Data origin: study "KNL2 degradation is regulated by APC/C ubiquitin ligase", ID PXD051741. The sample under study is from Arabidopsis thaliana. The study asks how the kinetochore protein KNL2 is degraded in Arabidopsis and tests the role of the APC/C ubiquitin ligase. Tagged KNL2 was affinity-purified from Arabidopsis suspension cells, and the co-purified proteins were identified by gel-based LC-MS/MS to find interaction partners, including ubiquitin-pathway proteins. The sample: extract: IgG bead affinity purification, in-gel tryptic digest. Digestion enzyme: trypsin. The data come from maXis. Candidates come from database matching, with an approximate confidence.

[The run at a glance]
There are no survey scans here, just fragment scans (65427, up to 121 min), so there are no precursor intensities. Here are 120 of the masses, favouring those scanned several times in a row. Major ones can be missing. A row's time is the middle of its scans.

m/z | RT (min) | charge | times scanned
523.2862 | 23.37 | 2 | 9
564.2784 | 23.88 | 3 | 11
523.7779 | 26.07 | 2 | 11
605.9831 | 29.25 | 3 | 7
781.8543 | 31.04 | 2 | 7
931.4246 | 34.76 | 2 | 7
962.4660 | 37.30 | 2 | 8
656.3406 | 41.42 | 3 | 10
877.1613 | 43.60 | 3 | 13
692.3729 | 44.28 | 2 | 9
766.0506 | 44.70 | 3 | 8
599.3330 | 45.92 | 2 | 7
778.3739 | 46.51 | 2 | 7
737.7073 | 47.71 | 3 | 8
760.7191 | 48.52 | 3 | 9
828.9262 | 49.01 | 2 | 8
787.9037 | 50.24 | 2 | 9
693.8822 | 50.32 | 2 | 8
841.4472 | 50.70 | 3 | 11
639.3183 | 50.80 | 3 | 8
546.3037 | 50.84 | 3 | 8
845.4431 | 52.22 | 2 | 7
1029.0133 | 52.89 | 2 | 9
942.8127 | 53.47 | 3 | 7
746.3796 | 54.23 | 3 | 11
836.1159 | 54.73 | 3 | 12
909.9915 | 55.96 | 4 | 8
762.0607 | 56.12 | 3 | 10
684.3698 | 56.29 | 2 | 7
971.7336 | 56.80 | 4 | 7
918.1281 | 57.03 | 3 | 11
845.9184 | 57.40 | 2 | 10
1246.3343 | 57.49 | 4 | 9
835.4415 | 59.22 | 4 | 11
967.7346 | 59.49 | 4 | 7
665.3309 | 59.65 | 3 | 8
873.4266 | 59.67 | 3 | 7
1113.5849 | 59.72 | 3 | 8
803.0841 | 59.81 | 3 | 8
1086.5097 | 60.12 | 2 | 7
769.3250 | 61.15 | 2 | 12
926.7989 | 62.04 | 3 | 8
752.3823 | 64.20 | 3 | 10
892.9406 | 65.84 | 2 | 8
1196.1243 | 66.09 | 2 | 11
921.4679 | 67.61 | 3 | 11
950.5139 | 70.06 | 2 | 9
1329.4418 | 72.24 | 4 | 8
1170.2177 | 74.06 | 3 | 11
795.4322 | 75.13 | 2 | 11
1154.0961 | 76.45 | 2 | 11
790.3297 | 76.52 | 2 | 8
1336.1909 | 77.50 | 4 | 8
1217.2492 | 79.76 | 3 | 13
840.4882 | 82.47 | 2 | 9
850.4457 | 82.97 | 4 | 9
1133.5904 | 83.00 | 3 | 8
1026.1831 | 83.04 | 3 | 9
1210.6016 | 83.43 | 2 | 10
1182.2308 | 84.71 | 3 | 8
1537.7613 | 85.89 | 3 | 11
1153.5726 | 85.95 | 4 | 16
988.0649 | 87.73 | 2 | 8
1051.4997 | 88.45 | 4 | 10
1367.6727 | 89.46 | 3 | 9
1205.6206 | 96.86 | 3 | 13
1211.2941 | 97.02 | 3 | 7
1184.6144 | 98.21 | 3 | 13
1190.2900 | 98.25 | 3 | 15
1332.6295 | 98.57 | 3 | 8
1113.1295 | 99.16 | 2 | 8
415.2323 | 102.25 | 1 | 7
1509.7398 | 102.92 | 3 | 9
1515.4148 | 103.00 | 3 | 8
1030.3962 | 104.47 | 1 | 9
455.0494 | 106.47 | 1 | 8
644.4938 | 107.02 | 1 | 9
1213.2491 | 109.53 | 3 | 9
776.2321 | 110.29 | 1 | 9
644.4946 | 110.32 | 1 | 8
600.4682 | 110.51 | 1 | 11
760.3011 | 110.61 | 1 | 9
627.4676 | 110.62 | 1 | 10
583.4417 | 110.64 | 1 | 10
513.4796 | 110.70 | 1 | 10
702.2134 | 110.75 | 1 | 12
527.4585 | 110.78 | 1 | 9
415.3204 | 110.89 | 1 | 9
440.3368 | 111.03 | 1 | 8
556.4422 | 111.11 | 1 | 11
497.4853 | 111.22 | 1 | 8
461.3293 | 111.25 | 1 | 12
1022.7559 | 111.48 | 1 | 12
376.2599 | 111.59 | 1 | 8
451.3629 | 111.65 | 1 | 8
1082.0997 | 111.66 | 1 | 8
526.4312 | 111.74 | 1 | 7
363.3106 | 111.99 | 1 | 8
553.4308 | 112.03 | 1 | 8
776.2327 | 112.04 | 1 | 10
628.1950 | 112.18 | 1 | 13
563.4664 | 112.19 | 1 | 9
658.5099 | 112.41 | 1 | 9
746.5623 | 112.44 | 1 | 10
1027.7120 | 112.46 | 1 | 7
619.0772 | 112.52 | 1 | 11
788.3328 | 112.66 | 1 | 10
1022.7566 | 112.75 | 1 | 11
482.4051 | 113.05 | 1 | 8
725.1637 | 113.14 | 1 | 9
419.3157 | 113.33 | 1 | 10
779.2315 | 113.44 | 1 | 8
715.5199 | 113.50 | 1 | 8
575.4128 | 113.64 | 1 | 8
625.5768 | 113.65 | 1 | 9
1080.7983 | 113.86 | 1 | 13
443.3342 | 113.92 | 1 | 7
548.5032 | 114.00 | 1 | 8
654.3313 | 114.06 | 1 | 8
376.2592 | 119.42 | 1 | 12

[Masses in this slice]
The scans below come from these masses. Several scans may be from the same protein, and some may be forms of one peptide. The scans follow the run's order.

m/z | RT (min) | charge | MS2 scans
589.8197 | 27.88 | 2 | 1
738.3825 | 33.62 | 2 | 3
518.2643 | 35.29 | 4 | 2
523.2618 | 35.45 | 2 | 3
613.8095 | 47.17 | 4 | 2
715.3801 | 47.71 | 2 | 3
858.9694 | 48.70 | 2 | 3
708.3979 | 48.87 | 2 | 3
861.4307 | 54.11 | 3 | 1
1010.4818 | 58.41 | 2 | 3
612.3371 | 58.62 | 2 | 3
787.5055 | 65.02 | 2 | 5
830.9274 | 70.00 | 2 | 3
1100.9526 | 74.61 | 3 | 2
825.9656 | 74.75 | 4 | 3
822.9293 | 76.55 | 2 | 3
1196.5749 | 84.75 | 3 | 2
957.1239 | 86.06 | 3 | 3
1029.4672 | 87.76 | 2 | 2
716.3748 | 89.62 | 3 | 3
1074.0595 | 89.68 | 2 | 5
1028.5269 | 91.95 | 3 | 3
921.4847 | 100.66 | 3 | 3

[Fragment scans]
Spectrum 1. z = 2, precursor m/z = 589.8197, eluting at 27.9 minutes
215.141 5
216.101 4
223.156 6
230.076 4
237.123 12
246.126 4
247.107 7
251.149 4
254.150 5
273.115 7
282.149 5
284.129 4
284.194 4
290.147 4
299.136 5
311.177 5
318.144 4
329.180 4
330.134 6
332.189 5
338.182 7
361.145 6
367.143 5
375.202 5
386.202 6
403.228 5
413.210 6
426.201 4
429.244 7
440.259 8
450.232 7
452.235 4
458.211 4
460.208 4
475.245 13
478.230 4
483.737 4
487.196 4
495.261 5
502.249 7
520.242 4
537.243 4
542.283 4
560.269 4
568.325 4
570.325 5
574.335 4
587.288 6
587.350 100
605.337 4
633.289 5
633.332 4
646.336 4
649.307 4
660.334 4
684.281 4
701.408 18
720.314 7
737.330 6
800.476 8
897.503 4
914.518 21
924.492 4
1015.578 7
Ranking:
1. YTNVILHYR (0.99)
From: Trafficking protein particle complex II-specific subunit 120 homolog (TRS120, Q9FY61)
Annotation:
y7	914.518
y5	701.408
y3	475.245
a2	237.123
y6	800.476
a4	450.232
y2	338.182
b2-H2O	247.107
y8	1015.578
b3-H2O	361.145
y3-NH3	458.211
y7-NH3	897.503
b4	478.230

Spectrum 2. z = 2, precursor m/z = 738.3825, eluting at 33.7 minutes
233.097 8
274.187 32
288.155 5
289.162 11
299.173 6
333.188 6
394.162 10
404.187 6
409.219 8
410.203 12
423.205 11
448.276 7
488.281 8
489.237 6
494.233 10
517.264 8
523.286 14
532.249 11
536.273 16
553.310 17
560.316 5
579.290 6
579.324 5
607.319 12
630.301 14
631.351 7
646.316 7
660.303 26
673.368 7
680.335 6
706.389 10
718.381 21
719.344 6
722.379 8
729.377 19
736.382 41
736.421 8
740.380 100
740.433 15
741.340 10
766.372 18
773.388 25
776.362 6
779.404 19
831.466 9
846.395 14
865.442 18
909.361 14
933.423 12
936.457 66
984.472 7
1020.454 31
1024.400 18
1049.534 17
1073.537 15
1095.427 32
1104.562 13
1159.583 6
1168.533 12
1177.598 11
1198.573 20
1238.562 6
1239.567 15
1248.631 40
Ranking:
1. QVAQLYLQQDNR (0.99)
From: Trafficking protein particle complex II-specific subunit 120 homolog (TRS120, Q9FY61)
Annotation:
y7	936.457
y10	1248.631
y5	660.303
y6	773.388
p-H2O++	729.377
y8	1049.534
b5-NH3	523.286
b4-NH3	410.203
y2	289.162
y4	532.249
y9	1177.598
b4-H2O	409.219
y3	404.187
b3	299.173
y9-H2O	1159.583

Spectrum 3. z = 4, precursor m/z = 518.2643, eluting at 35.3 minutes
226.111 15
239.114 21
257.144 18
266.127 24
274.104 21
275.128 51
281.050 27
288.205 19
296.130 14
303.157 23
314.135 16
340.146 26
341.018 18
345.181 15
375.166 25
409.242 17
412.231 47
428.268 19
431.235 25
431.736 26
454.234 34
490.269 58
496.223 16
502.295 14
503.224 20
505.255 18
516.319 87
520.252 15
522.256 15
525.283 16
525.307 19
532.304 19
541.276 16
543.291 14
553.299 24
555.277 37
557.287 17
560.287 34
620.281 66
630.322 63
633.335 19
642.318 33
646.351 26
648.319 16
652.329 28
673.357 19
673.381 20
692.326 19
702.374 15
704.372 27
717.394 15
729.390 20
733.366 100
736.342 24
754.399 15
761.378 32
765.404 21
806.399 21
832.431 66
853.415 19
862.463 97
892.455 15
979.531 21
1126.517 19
Ranking:
1. HHTIALSAISSFYTEHQK (0.99)
From: Trafficking protein particle complex II-specific subunit 120 homolog (TRS120, Q9FY61)
Annotation:
b2	275.128
y3	412.231
b5	560.287
y5	642.318
b14++	765.404
b6	673.381
a5	532.304
y9	1126.517
b12++	633.335
y4	541.276
y8++	520.252

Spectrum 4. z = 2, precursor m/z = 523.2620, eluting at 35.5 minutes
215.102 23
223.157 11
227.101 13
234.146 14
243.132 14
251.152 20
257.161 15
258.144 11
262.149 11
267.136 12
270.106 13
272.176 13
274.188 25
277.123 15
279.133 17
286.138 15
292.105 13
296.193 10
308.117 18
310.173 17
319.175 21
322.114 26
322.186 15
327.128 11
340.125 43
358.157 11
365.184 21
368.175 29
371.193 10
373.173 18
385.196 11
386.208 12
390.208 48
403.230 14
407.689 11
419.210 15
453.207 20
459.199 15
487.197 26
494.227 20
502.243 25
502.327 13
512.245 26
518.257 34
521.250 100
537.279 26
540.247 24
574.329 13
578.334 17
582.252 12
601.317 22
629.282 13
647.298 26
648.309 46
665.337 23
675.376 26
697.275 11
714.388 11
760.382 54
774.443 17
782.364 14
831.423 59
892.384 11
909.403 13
Ranking:
1. DVALEDEVR (0.99)
From: Trafficking protein particle complex II-specific subunit 120 homolog (TRS120, Q9FY61)
Annotation:
y7	831.423
y6	760.382
y4	518.257
y5	647.298
y2	274.188
b2	215.102
y2-NH3	257.161
b3	286.138
y3	403.230
y5-H2O	629.282
y3-NH3	386.208
a3	258.144

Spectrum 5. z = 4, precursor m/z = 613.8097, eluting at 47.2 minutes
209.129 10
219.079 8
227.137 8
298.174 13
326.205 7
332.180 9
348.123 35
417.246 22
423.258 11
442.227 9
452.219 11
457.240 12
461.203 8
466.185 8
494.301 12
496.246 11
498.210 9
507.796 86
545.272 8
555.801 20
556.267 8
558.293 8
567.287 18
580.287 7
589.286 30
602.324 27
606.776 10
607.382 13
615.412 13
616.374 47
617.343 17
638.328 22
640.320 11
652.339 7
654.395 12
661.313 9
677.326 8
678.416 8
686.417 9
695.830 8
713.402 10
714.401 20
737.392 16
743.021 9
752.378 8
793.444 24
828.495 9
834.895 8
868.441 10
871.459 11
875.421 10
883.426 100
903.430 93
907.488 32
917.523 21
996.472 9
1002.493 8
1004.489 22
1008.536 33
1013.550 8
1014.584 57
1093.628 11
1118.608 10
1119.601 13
Ranking:
1. LLSMEIPAHVSDNLRDEDIER (0.90)
From: Trafficking protein particle complex II-specific subunit 120 homolog (TRS120, Q9FY61)
Annotation:
y15++	883.426
int. SME	348.123
y15+++	589.286
y17++	1004.489
y3	417.246
b12-H2O++	638.328
y3++	209.129
y5	661.313
b14-NH3++	752.378
int. LSME	461.203
y14++	834.895
b13-NH3++	695.830
y9++	580.287

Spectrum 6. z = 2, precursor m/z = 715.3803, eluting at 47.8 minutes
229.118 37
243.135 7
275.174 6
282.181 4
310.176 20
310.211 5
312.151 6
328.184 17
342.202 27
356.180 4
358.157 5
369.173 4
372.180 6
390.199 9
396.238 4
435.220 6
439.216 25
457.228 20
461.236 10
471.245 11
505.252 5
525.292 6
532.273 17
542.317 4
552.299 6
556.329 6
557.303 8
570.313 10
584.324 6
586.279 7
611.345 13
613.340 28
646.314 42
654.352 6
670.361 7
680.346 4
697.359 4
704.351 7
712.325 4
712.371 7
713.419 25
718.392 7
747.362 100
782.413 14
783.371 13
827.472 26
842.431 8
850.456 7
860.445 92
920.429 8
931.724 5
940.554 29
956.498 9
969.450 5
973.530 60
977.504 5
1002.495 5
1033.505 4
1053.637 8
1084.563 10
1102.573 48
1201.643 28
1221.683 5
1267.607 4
Ranking:
1. EVVELLTNAADGAK (0.99)
From: Trafficking protein particle complex II-specific subunit 120 homolog (TRS120, Q9FY61)
Annotation:
y8	747.362
y9	860.445
y10	973.530
y11	1102.573
y7	646.314
b2	229.118
y12	1201.643
int. VEL	342.202
b4-H2O	439.216
b3-H2O	310.176
b4	457.228
b3	328.184
y6	532.273
b5	570.313
y5	461.236
y11-H2O	1084.563
y4	390.199
y10-NH3	956.498
y9-H2O	842.431
int. EL	243.135
b5-H2O	552.299
y3	275.174
a5	542.317

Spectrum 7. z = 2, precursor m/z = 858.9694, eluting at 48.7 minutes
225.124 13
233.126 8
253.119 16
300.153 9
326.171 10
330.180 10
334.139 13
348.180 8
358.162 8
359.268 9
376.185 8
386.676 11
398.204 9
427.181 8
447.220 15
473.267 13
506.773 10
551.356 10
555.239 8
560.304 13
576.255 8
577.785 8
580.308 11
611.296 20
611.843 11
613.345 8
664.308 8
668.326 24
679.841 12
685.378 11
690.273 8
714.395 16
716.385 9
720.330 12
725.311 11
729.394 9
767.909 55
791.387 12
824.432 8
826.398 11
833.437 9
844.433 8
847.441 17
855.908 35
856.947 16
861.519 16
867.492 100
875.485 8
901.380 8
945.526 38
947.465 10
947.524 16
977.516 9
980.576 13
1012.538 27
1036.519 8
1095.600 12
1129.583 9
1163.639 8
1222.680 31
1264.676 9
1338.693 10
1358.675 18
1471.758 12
Ranking:
1. LFSFPLHSSQVDIVK (0.90)
From: Trafficking protein particle complex II-specific subunit 120 homolog (TRS120, Q9FY61)
Annotation:
y11	1222.680
y9	1012.538
b12	1358.675
b13	1471.758
b12++	679.841
y11++	611.843
y12++	685.378
b3-H2O	330.180
y9++	506.773
y3	359.268
y8	875.485

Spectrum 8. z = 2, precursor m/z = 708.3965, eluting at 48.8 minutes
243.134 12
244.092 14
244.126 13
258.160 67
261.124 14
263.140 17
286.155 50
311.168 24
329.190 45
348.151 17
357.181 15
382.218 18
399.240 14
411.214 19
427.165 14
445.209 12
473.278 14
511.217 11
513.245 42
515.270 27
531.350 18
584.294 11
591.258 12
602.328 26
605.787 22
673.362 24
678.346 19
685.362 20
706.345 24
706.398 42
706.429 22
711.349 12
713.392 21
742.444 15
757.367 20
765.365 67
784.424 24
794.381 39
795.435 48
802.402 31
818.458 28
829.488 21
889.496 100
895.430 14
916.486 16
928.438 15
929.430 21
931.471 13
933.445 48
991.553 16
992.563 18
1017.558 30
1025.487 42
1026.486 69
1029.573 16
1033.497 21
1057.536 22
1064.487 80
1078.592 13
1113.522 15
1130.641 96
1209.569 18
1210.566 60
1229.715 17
Ranking:
1. WVLQAESAGTILK (0.99)
From: Trafficking protein particle complex II-specific subunit 120 homolog (TRS120, Q9FY61)
Annotation:
y9	889.496
y11	1130.641
b10-NH3	1026.486
a2	258.160
b2	286.155
y10	1017.558
y8	818.458
y5	531.350
y12	1229.715
b3	399.240

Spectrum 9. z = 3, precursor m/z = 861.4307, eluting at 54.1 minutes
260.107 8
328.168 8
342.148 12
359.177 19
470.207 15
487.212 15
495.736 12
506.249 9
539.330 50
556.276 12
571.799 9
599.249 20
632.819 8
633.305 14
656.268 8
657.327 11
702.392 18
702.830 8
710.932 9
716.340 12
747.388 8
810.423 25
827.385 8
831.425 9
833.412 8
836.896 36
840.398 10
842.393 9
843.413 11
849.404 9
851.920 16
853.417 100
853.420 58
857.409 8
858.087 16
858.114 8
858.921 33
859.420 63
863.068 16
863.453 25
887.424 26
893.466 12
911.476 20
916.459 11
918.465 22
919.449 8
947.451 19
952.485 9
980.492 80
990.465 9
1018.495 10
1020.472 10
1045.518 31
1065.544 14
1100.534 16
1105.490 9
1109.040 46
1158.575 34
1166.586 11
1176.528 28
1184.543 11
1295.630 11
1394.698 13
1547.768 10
Ranking:
1. WHYPLITPSGQNGLANSLANSADR (0.90)
From: Trafficking protein particle complex II-specific subunit 120 homolog (TRS120, Q9FY61)
Annotation:
b6	810.423
b7	911.476
y9	947.451
b3	487.212
y6	633.305
b12	1394.698
b7-H2O	893.466
y10	1018.495
b14-NH3	1547.768
y8	833.412
y17-H2O++	827.385

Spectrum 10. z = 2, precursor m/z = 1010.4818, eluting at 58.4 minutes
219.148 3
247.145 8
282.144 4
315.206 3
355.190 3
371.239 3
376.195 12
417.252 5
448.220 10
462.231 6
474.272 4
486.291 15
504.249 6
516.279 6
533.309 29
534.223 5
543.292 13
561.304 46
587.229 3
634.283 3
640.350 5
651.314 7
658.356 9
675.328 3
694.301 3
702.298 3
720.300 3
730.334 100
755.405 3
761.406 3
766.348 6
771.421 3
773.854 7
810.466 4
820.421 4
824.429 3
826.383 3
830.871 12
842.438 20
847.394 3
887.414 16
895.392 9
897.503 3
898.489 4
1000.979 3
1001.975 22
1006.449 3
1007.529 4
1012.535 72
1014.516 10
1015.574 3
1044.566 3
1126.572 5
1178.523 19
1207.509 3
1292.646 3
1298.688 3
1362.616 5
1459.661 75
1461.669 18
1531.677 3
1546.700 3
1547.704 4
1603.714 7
Ranking:
1. FVLGGSPPSPWEDFQSNR (0.99)
From: Trafficking protein particle complex II-specific subunit 120 homolog (TRS120, Q9FY61)
Annotation:
y12++	730.334
y12	1459.661
b6	561.304
a6	533.309
p-NH3++	1001.975
b9	842.438
y9	1178.523
y16++	887.414
b6-H2O	543.292
y15++	830.871
y3	376.195
y7	895.392
b7	658.356
b2	247.145
y13++	773.854
y14	1603.714
y4	504.249
y6	766.348
y11	1362.616
b7-H2O	640.350
b4	417.252
b5	474.272
y13 isotope	1547.704
int. SPP	282.144
a2	219.148
b9-H2O	824.429
b8	755.405
y13	1546.700

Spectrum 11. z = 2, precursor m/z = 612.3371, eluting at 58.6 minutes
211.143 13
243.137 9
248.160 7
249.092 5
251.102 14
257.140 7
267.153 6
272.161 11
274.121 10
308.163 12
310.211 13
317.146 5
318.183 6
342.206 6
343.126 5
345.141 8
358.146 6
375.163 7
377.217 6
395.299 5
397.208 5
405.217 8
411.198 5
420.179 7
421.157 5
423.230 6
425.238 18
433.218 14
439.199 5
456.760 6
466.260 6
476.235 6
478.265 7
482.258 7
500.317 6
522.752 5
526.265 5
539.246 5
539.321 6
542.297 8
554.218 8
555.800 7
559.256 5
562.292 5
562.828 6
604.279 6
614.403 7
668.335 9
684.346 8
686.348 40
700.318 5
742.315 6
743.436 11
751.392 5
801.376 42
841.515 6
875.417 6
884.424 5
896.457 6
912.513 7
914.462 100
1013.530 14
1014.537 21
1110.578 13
Ranking:
1. LPVLDGSFFTK (0.99)
From: Trafficking protein particle complex II-specific subunit 120 homolog (TRS120, Q9FY61)
Annotation:
y8	914.462
y7	801.376
y6	686.348
int. PVLD	425.238
y9	1013.530
b2	211.143
b3	310.211
y10	1110.578
y6-H2O	668.335
y4	542.297
y2	248.160
y10++	555.800
int. PVLDG	482.258
y3-H2O	377.217
y8-H2O	896.457
int. GSFF	439.199

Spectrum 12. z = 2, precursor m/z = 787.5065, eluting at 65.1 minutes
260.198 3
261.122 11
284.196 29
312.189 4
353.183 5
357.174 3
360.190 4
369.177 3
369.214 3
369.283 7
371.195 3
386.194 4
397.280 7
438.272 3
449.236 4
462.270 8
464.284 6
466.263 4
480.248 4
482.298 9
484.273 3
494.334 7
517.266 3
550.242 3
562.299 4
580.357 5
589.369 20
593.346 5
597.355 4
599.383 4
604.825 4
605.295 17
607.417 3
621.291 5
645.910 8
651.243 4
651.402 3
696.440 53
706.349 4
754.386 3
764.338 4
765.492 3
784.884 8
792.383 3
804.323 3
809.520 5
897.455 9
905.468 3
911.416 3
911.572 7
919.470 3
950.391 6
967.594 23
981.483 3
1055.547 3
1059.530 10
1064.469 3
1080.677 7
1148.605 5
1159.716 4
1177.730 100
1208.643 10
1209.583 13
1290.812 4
Ranking:
1. IAVLPIGTIPPTLLR (0.99)
From: Trafficking protein particle complex II-specific subunit 120 homolog (TRS120, Q9FY61)
Annotation:
y11	1177.730
y6	696.440
b3	284.196
y9	967.594
y11++	589.369
int. PIGTI	482.298
y12++	645.910
y10	1080.677
a4	369.283
b4	397.280
b5	494.334
y7	809.520
y11-H2O++	580.357
int. TIP	312.189
y5	599.383
y12	1290.812
y11-H2O	1159.716
int. PIGT	369.214
b6	607.417
b8	765.492

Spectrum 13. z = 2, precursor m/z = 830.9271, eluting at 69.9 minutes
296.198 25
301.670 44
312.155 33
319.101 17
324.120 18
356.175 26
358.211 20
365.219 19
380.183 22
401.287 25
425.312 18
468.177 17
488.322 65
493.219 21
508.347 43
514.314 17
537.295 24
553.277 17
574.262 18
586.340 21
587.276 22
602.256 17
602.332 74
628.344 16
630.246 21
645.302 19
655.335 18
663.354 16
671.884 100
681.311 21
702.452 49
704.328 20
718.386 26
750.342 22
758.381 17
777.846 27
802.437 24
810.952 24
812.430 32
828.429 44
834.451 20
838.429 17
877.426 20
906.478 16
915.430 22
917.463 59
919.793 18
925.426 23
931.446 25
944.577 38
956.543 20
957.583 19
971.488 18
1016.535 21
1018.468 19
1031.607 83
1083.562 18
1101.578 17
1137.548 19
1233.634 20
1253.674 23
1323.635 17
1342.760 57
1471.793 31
Ranking:
1. (+42.01)-M(+15.99)EPDVSIETLSIIR (0.99)
From: Trafficking protein particle complex II-specific subunit 120 homolog (TRS120, Q9FY61)
Annotation:
y12++	671.884
y9	1031.607
y4	488.322
y12	1342.760
y6	702.452
y8	944.577
int. PDV	312.155
y13	1471.793
y3	401.287
b5	630.246
b2	319.101

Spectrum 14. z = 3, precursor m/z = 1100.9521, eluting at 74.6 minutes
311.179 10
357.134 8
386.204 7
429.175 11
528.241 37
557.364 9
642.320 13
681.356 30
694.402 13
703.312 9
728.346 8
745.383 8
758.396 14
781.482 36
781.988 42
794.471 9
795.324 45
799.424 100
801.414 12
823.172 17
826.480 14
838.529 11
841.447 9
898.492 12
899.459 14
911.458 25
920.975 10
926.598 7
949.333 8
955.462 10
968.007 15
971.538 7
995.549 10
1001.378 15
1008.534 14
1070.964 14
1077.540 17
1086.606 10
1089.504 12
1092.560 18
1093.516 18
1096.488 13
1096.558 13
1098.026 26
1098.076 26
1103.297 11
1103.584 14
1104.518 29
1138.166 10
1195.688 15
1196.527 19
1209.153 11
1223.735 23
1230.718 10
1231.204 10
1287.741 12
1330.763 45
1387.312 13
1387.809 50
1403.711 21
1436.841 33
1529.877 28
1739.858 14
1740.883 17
Ranking:
1. NQDAVISIADEALQSALPLKPGAQVTLPVTLK (0.90)
From: Trafficking protein particle complex II-specific subunit 120 homolog (TRS120, Q9FY61)
Annotation:
y26++	1330.763
y15++ isotope	781.988
b5	528.241
y15++	781.482
y28++	1436.841
y30++	1529.877
y12	1223.735
b17	1739.858
y27++	1387.312
b4	429.175
y24++	1230.718
b8	841.447
y5	557.364
b7	728.346

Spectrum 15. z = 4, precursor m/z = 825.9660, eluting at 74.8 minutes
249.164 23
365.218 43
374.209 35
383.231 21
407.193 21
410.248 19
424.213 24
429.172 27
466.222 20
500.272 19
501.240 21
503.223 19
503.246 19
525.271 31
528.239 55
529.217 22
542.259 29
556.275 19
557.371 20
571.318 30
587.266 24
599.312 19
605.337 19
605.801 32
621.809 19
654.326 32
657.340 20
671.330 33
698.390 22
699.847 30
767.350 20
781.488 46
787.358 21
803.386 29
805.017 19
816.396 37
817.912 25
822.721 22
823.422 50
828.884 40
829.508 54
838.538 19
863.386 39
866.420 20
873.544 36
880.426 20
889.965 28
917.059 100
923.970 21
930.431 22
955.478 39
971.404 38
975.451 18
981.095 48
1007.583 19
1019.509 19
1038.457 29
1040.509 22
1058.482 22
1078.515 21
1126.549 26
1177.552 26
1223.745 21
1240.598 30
Same neutral mass as scan 14, at another charge and at about the same time. Recurring here: scan 14's b4, b5, y5, y12 and y15++.
Ranking:
1. NQDAVISIADEALQSALPLKPGAQVTLPVTLK (0.90)
From: Trafficking protein particle complex II-specific subunit 120 homolog (TRS120, Q9FY61)
Annotation:
y18++	917.059
b5	528.239
y16-NH3++	829.508
b8-H2O	823.422
y19++	981.095
y15++	781.488
y17++	873.544
b4	429.172
y12	1223.745
y5	557.371

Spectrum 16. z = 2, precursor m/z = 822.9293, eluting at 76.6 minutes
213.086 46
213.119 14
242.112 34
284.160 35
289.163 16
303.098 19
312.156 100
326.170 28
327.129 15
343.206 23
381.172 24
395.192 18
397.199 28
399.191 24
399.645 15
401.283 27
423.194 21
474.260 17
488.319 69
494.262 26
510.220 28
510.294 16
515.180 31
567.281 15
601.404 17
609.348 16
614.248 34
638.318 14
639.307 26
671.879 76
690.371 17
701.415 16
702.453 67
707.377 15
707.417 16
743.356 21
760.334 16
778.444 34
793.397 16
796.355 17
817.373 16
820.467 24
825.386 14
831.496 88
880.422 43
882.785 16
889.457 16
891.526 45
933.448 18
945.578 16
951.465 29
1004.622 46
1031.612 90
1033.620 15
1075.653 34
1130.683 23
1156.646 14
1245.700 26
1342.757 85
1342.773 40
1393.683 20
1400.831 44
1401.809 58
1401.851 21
Compared with scan 13, this peptide measures about 16.00 Da lighter. Recurring here: scan 13's y3, y4, y6, y9, y12 and y12++. Moved by the same mass: that scan's b2 to 303.098, b5 to 614.248.
Ranking:
1. (+42.01)-MEPDVSIETLSIIR (0.99)
From: Trafficking protein particle complex II-specific subunit 120 homolog (TRS120, Q9FY61)
Annotation:
int. PDV	312.156
y9	1031.612
y7	831.496
y12	1342.757
y12++	671.879
y4	488.319
y6	702.453
b5	614.248
b4	515.180
y3	401.283
y11	1245.700
y10	1130.683
b2	303.098
y5	601.404
b7-H2O	796.355
Another precursor seems to contribute: IDGSGQMAITVDVEVASDTPHPAR, charge 3, m/z 822.74; its peaks: y3 343.206, b8 760.334, y7 793.397, y8 880.422, y9 951.465

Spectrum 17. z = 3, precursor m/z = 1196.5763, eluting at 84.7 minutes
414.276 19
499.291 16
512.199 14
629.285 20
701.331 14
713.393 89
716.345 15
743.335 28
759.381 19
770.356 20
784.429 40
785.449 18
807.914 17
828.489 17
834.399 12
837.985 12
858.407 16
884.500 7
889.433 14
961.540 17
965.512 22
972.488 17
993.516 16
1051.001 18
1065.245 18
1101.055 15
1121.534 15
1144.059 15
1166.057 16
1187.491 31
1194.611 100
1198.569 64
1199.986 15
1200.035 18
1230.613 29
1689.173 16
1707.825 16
Ranking:
1. DVAGQNC(+57.02)TEGADATVLWAGALSGISMEVAPLQEAR (0.60)
2. something else (0.40)
From: Trafficking protein particle complex II-specific subunit 120 homolog (TRS120, Q9FY61), if the peptide is right
Annotation:
y6	713.393
y7	784.429
y11	1230.613
y19++	993.516

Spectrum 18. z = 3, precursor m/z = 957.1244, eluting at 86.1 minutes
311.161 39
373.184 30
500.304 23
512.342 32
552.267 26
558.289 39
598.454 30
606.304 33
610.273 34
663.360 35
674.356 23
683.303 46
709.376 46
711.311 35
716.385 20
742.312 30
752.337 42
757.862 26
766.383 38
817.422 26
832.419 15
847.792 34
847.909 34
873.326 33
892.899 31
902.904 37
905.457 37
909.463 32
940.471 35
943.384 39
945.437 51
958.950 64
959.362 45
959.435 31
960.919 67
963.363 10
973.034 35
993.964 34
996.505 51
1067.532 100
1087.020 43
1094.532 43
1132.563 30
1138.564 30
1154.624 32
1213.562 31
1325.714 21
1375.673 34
Ranking:
1. QTQEFHLQTMMQDIAASLLMEFEK (0.90)
From: Trafficking protein particle complex II-specific subunit 120 homolog (TRS120, Q9FY61)
Annotation:
y9	1067.532
y8	996.505
y5	683.303
b12++	752.337
y7	909.463
b15-H2O++	892.899
y10	1138.564
y4	552.267

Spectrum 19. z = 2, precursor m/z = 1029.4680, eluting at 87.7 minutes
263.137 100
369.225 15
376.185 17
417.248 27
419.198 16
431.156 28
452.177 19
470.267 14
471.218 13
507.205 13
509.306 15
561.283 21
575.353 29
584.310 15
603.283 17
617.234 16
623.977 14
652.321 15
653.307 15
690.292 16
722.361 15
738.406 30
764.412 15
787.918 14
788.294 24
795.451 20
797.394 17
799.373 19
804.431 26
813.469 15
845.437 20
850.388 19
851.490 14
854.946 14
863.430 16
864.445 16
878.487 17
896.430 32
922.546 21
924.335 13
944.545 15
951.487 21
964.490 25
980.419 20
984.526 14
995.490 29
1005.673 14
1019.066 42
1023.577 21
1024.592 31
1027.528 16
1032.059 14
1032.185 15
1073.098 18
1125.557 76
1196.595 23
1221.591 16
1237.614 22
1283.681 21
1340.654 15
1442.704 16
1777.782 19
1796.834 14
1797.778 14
Ranking:
1. EDWWTGSAPSGPFIYTPF (0.80)
2. something else (0.20)
From: Trafficking protein particle complex II-specific subunit 120 homolog (TRS120, Q9FY61), if the peptide is right
Annotation:
y2	263.137
y10	1125.557
b3	431.156
y11	1196.595
b16-H2O	1777.782
b4	617.234
y13	1340.654

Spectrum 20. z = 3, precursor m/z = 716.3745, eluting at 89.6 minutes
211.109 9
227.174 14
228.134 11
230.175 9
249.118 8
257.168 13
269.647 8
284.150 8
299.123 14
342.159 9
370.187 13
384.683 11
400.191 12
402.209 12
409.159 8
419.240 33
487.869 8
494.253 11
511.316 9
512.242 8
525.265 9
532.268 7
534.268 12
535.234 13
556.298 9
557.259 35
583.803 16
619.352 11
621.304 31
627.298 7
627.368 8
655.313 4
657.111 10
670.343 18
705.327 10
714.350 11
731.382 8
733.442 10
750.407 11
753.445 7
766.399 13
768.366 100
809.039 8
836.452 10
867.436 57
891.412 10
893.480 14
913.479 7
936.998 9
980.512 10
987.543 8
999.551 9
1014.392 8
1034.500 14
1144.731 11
Ranking:
1. DVDNLLLGAAQGLVFSDPFR (0.90)
From: Trafficking protein particle complex II-specific subunit 120 homolog (TRS120, Q9FY61)
Annotation:
y6	768.366
y7	867.436
b5	557.259
y3	419.240
y5	621.304
b6	670.343
int. LL	227.174
b9-H2O	893.480
b7-NH3	766.399
y4	534.268
y3-NH3	402.209
y6++	384.683
int. NL	228.134
y8	980.512

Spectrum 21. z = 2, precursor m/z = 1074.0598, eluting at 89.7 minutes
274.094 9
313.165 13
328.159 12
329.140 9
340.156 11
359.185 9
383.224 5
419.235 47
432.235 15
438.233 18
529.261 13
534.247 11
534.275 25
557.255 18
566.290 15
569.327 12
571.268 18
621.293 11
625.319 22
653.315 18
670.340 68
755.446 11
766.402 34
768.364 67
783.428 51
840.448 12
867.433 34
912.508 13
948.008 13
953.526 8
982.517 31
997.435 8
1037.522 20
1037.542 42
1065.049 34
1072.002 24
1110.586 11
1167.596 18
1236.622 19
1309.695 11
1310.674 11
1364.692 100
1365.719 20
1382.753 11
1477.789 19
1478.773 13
Same neutral mass as scan 20, at another charge and at about the same time. Shared peaks include scan 20's b5, b6, y3, y4, y5, y6 and y7.
Ranking:
1. DVDNLLLGAAQGLVFSDPFR (0.99)
From: Trafficking protein particle complex II-specific subunit 120 homolog (TRS120, Q9FY61)
Annotation:
y13	1364.692
b6	670.340
y6	768.364
b7	783.428
y3	419.235
y9	1037.542
y7	867.433
p-H2O++	1065.049
b7-NH3	766.402
b10	982.517
y4	534.275
y11	1236.622
y14	1477.789
b5	557.255
b12	1167.596
b6-NH3	653.315
a5	529.261
int. GAAQ	328.159
b8	840.448
y5	621.293
b11	1110.586

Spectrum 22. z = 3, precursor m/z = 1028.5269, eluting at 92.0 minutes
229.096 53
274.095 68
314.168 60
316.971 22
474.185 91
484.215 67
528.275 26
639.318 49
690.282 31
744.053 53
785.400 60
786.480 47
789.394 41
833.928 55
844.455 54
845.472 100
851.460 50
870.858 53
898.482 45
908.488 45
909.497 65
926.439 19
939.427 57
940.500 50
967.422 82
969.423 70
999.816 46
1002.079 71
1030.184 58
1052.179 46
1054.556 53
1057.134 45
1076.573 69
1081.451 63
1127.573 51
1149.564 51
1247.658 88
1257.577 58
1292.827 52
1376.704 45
Ranking:
1. QELIWVVGEPVQVLVELANPC(+57.02)C(+57.02)FDLR (0.60)
2. something else (0.40)
From: Trafficking protein particle complex II-specific subunit 120 homolog (TRS120, Q9FY61), if the peptide is right
Annotation:
y7	967.422
y7++	484.215
y8	1081.451
b9	1054.556
y20-NH3++	1149.564
b7-NH3	851.460
b8-NH3	908.488

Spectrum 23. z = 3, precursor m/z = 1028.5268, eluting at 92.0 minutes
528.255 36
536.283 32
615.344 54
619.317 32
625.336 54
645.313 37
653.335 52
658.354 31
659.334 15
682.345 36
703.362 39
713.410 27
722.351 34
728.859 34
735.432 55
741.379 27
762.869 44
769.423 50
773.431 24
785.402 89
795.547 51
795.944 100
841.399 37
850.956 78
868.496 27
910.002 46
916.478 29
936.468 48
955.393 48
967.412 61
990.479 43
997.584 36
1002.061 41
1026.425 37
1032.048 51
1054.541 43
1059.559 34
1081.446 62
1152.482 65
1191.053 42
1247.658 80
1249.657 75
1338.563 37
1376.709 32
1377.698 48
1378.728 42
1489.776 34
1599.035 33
Ranking:
1. QELIWVVGEPVQVLVELANPC(+57.02)C(+57.02)FDLR (0.90)
From: Trafficking protein particle complex II-specific subunit 120 homolog (TRS120, Q9FY61)
Annotation:
y9	1152.482
y8	1081.446
y7	967.412
b5-NH3	653.335
b6	769.423
b9	1054.541
b12	1378.728
b7	868.496

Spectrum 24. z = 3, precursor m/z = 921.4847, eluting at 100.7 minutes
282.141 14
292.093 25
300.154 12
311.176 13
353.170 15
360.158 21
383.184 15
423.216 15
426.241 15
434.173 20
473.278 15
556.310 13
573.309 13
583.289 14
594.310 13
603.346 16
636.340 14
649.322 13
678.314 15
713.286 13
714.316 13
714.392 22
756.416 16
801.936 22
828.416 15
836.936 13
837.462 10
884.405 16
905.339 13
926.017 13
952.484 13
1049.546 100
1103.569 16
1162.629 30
Ranking:
1. DAIQTALQTTVMDVLLPDPLTFGFR (0.60)
2. something else (0.40)
From: Trafficking protein particle complex II-specific subunit 120 homolog (TRS120, Q9FY61), if the peptide is right
Annotation:
y9	1049.546
y10	1162.629
y14-H2O++	801.936
b3-H2O	282.141
y8	952.484
y10-NH3++	573.309
b3	300.154
y7	837.462

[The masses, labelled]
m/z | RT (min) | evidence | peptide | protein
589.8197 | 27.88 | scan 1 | YTNVILHYR | TRS120
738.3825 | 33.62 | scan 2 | QVAQLYLQQDNR | TRS120
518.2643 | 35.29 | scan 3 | HHTIALSAISSFYTEHQK | TRS120
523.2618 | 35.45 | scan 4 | DVALEDEVR | TRS120
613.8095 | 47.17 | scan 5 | LLSMEIPAHVSDNLRDEDIER | TRS120
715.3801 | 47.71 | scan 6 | EVVELLTNAADGAK | TRS120
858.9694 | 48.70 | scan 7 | LFSFPLHSSQVDIVK | TRS120
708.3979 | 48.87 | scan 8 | WVLQAESAGTILK | TRS120
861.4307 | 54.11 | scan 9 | WHYPLITPSGQNGLANSLANSADR | TRS120
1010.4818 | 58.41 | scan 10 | FVLGGSPPSPWEDFQSNR | TRS120
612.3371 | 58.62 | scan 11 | LPVLDGSFFTK | TRS120
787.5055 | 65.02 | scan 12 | IAVLPIGTIPPTLLR | TRS120
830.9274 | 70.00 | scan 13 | (+42.01)-M(+15.99)EPDVSIETLSIIR | TRS120
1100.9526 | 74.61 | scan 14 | NQDAVISIADEALQSALPLKPGAQVTLPVTLK | TRS120
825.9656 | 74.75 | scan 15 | NQDAVISIADEALQSALPLKPGAQVTLPVTLK | TRS120
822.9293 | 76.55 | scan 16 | (+42.01)-MEPDVSIETLSIIR | TRS120
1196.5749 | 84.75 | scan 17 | DVAGQNC(+57.02)TEGADATVLWAGALSGISMEVAPLQEAR (uncertain) | TRS120, if the peptide is right
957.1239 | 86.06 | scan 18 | QTQEFHLQTMMQDIAASLLMEFEK | TRS120
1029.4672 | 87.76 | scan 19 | EDWWTGSAPSGPFIYTPF (uncertain) | TRS120, if the peptide is right
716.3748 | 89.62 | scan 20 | DVDNLLLGAAQGLVFSDPFR | TRS120
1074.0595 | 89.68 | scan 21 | DVDNLLLGAAQGLVFSDPFR | TRS120
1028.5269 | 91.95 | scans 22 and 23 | QELIWVVGEPVQVLVELANPC(+57.02)C(+57.02)FDLR | TRS120
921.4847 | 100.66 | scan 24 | DAIQTALQTTVMDVLLPDPLTFGFR (uncertain) | TRS120, if the peptide is right

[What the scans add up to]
- Scans 1, 2, 3, 4, 5, 6, 7, 8, 9, 10, 11, 12, 13, 14, 15, 16, 18, 20, 21 and 23: 17 peptides of Trafficking protein particle complex II-specific subunit 120 homolog (TRS120, Q9FY61). These scans cover residues 1-29, 38-55, 72-89, 157-193, 275-283, 286-294, 330-343, 377-388, 478-501, 518-532, 566-591, 653-672, 740-771, 851-871 and 955-965 of its 1186 residues. Scans 17, 19, 22 and 24 may belong here too.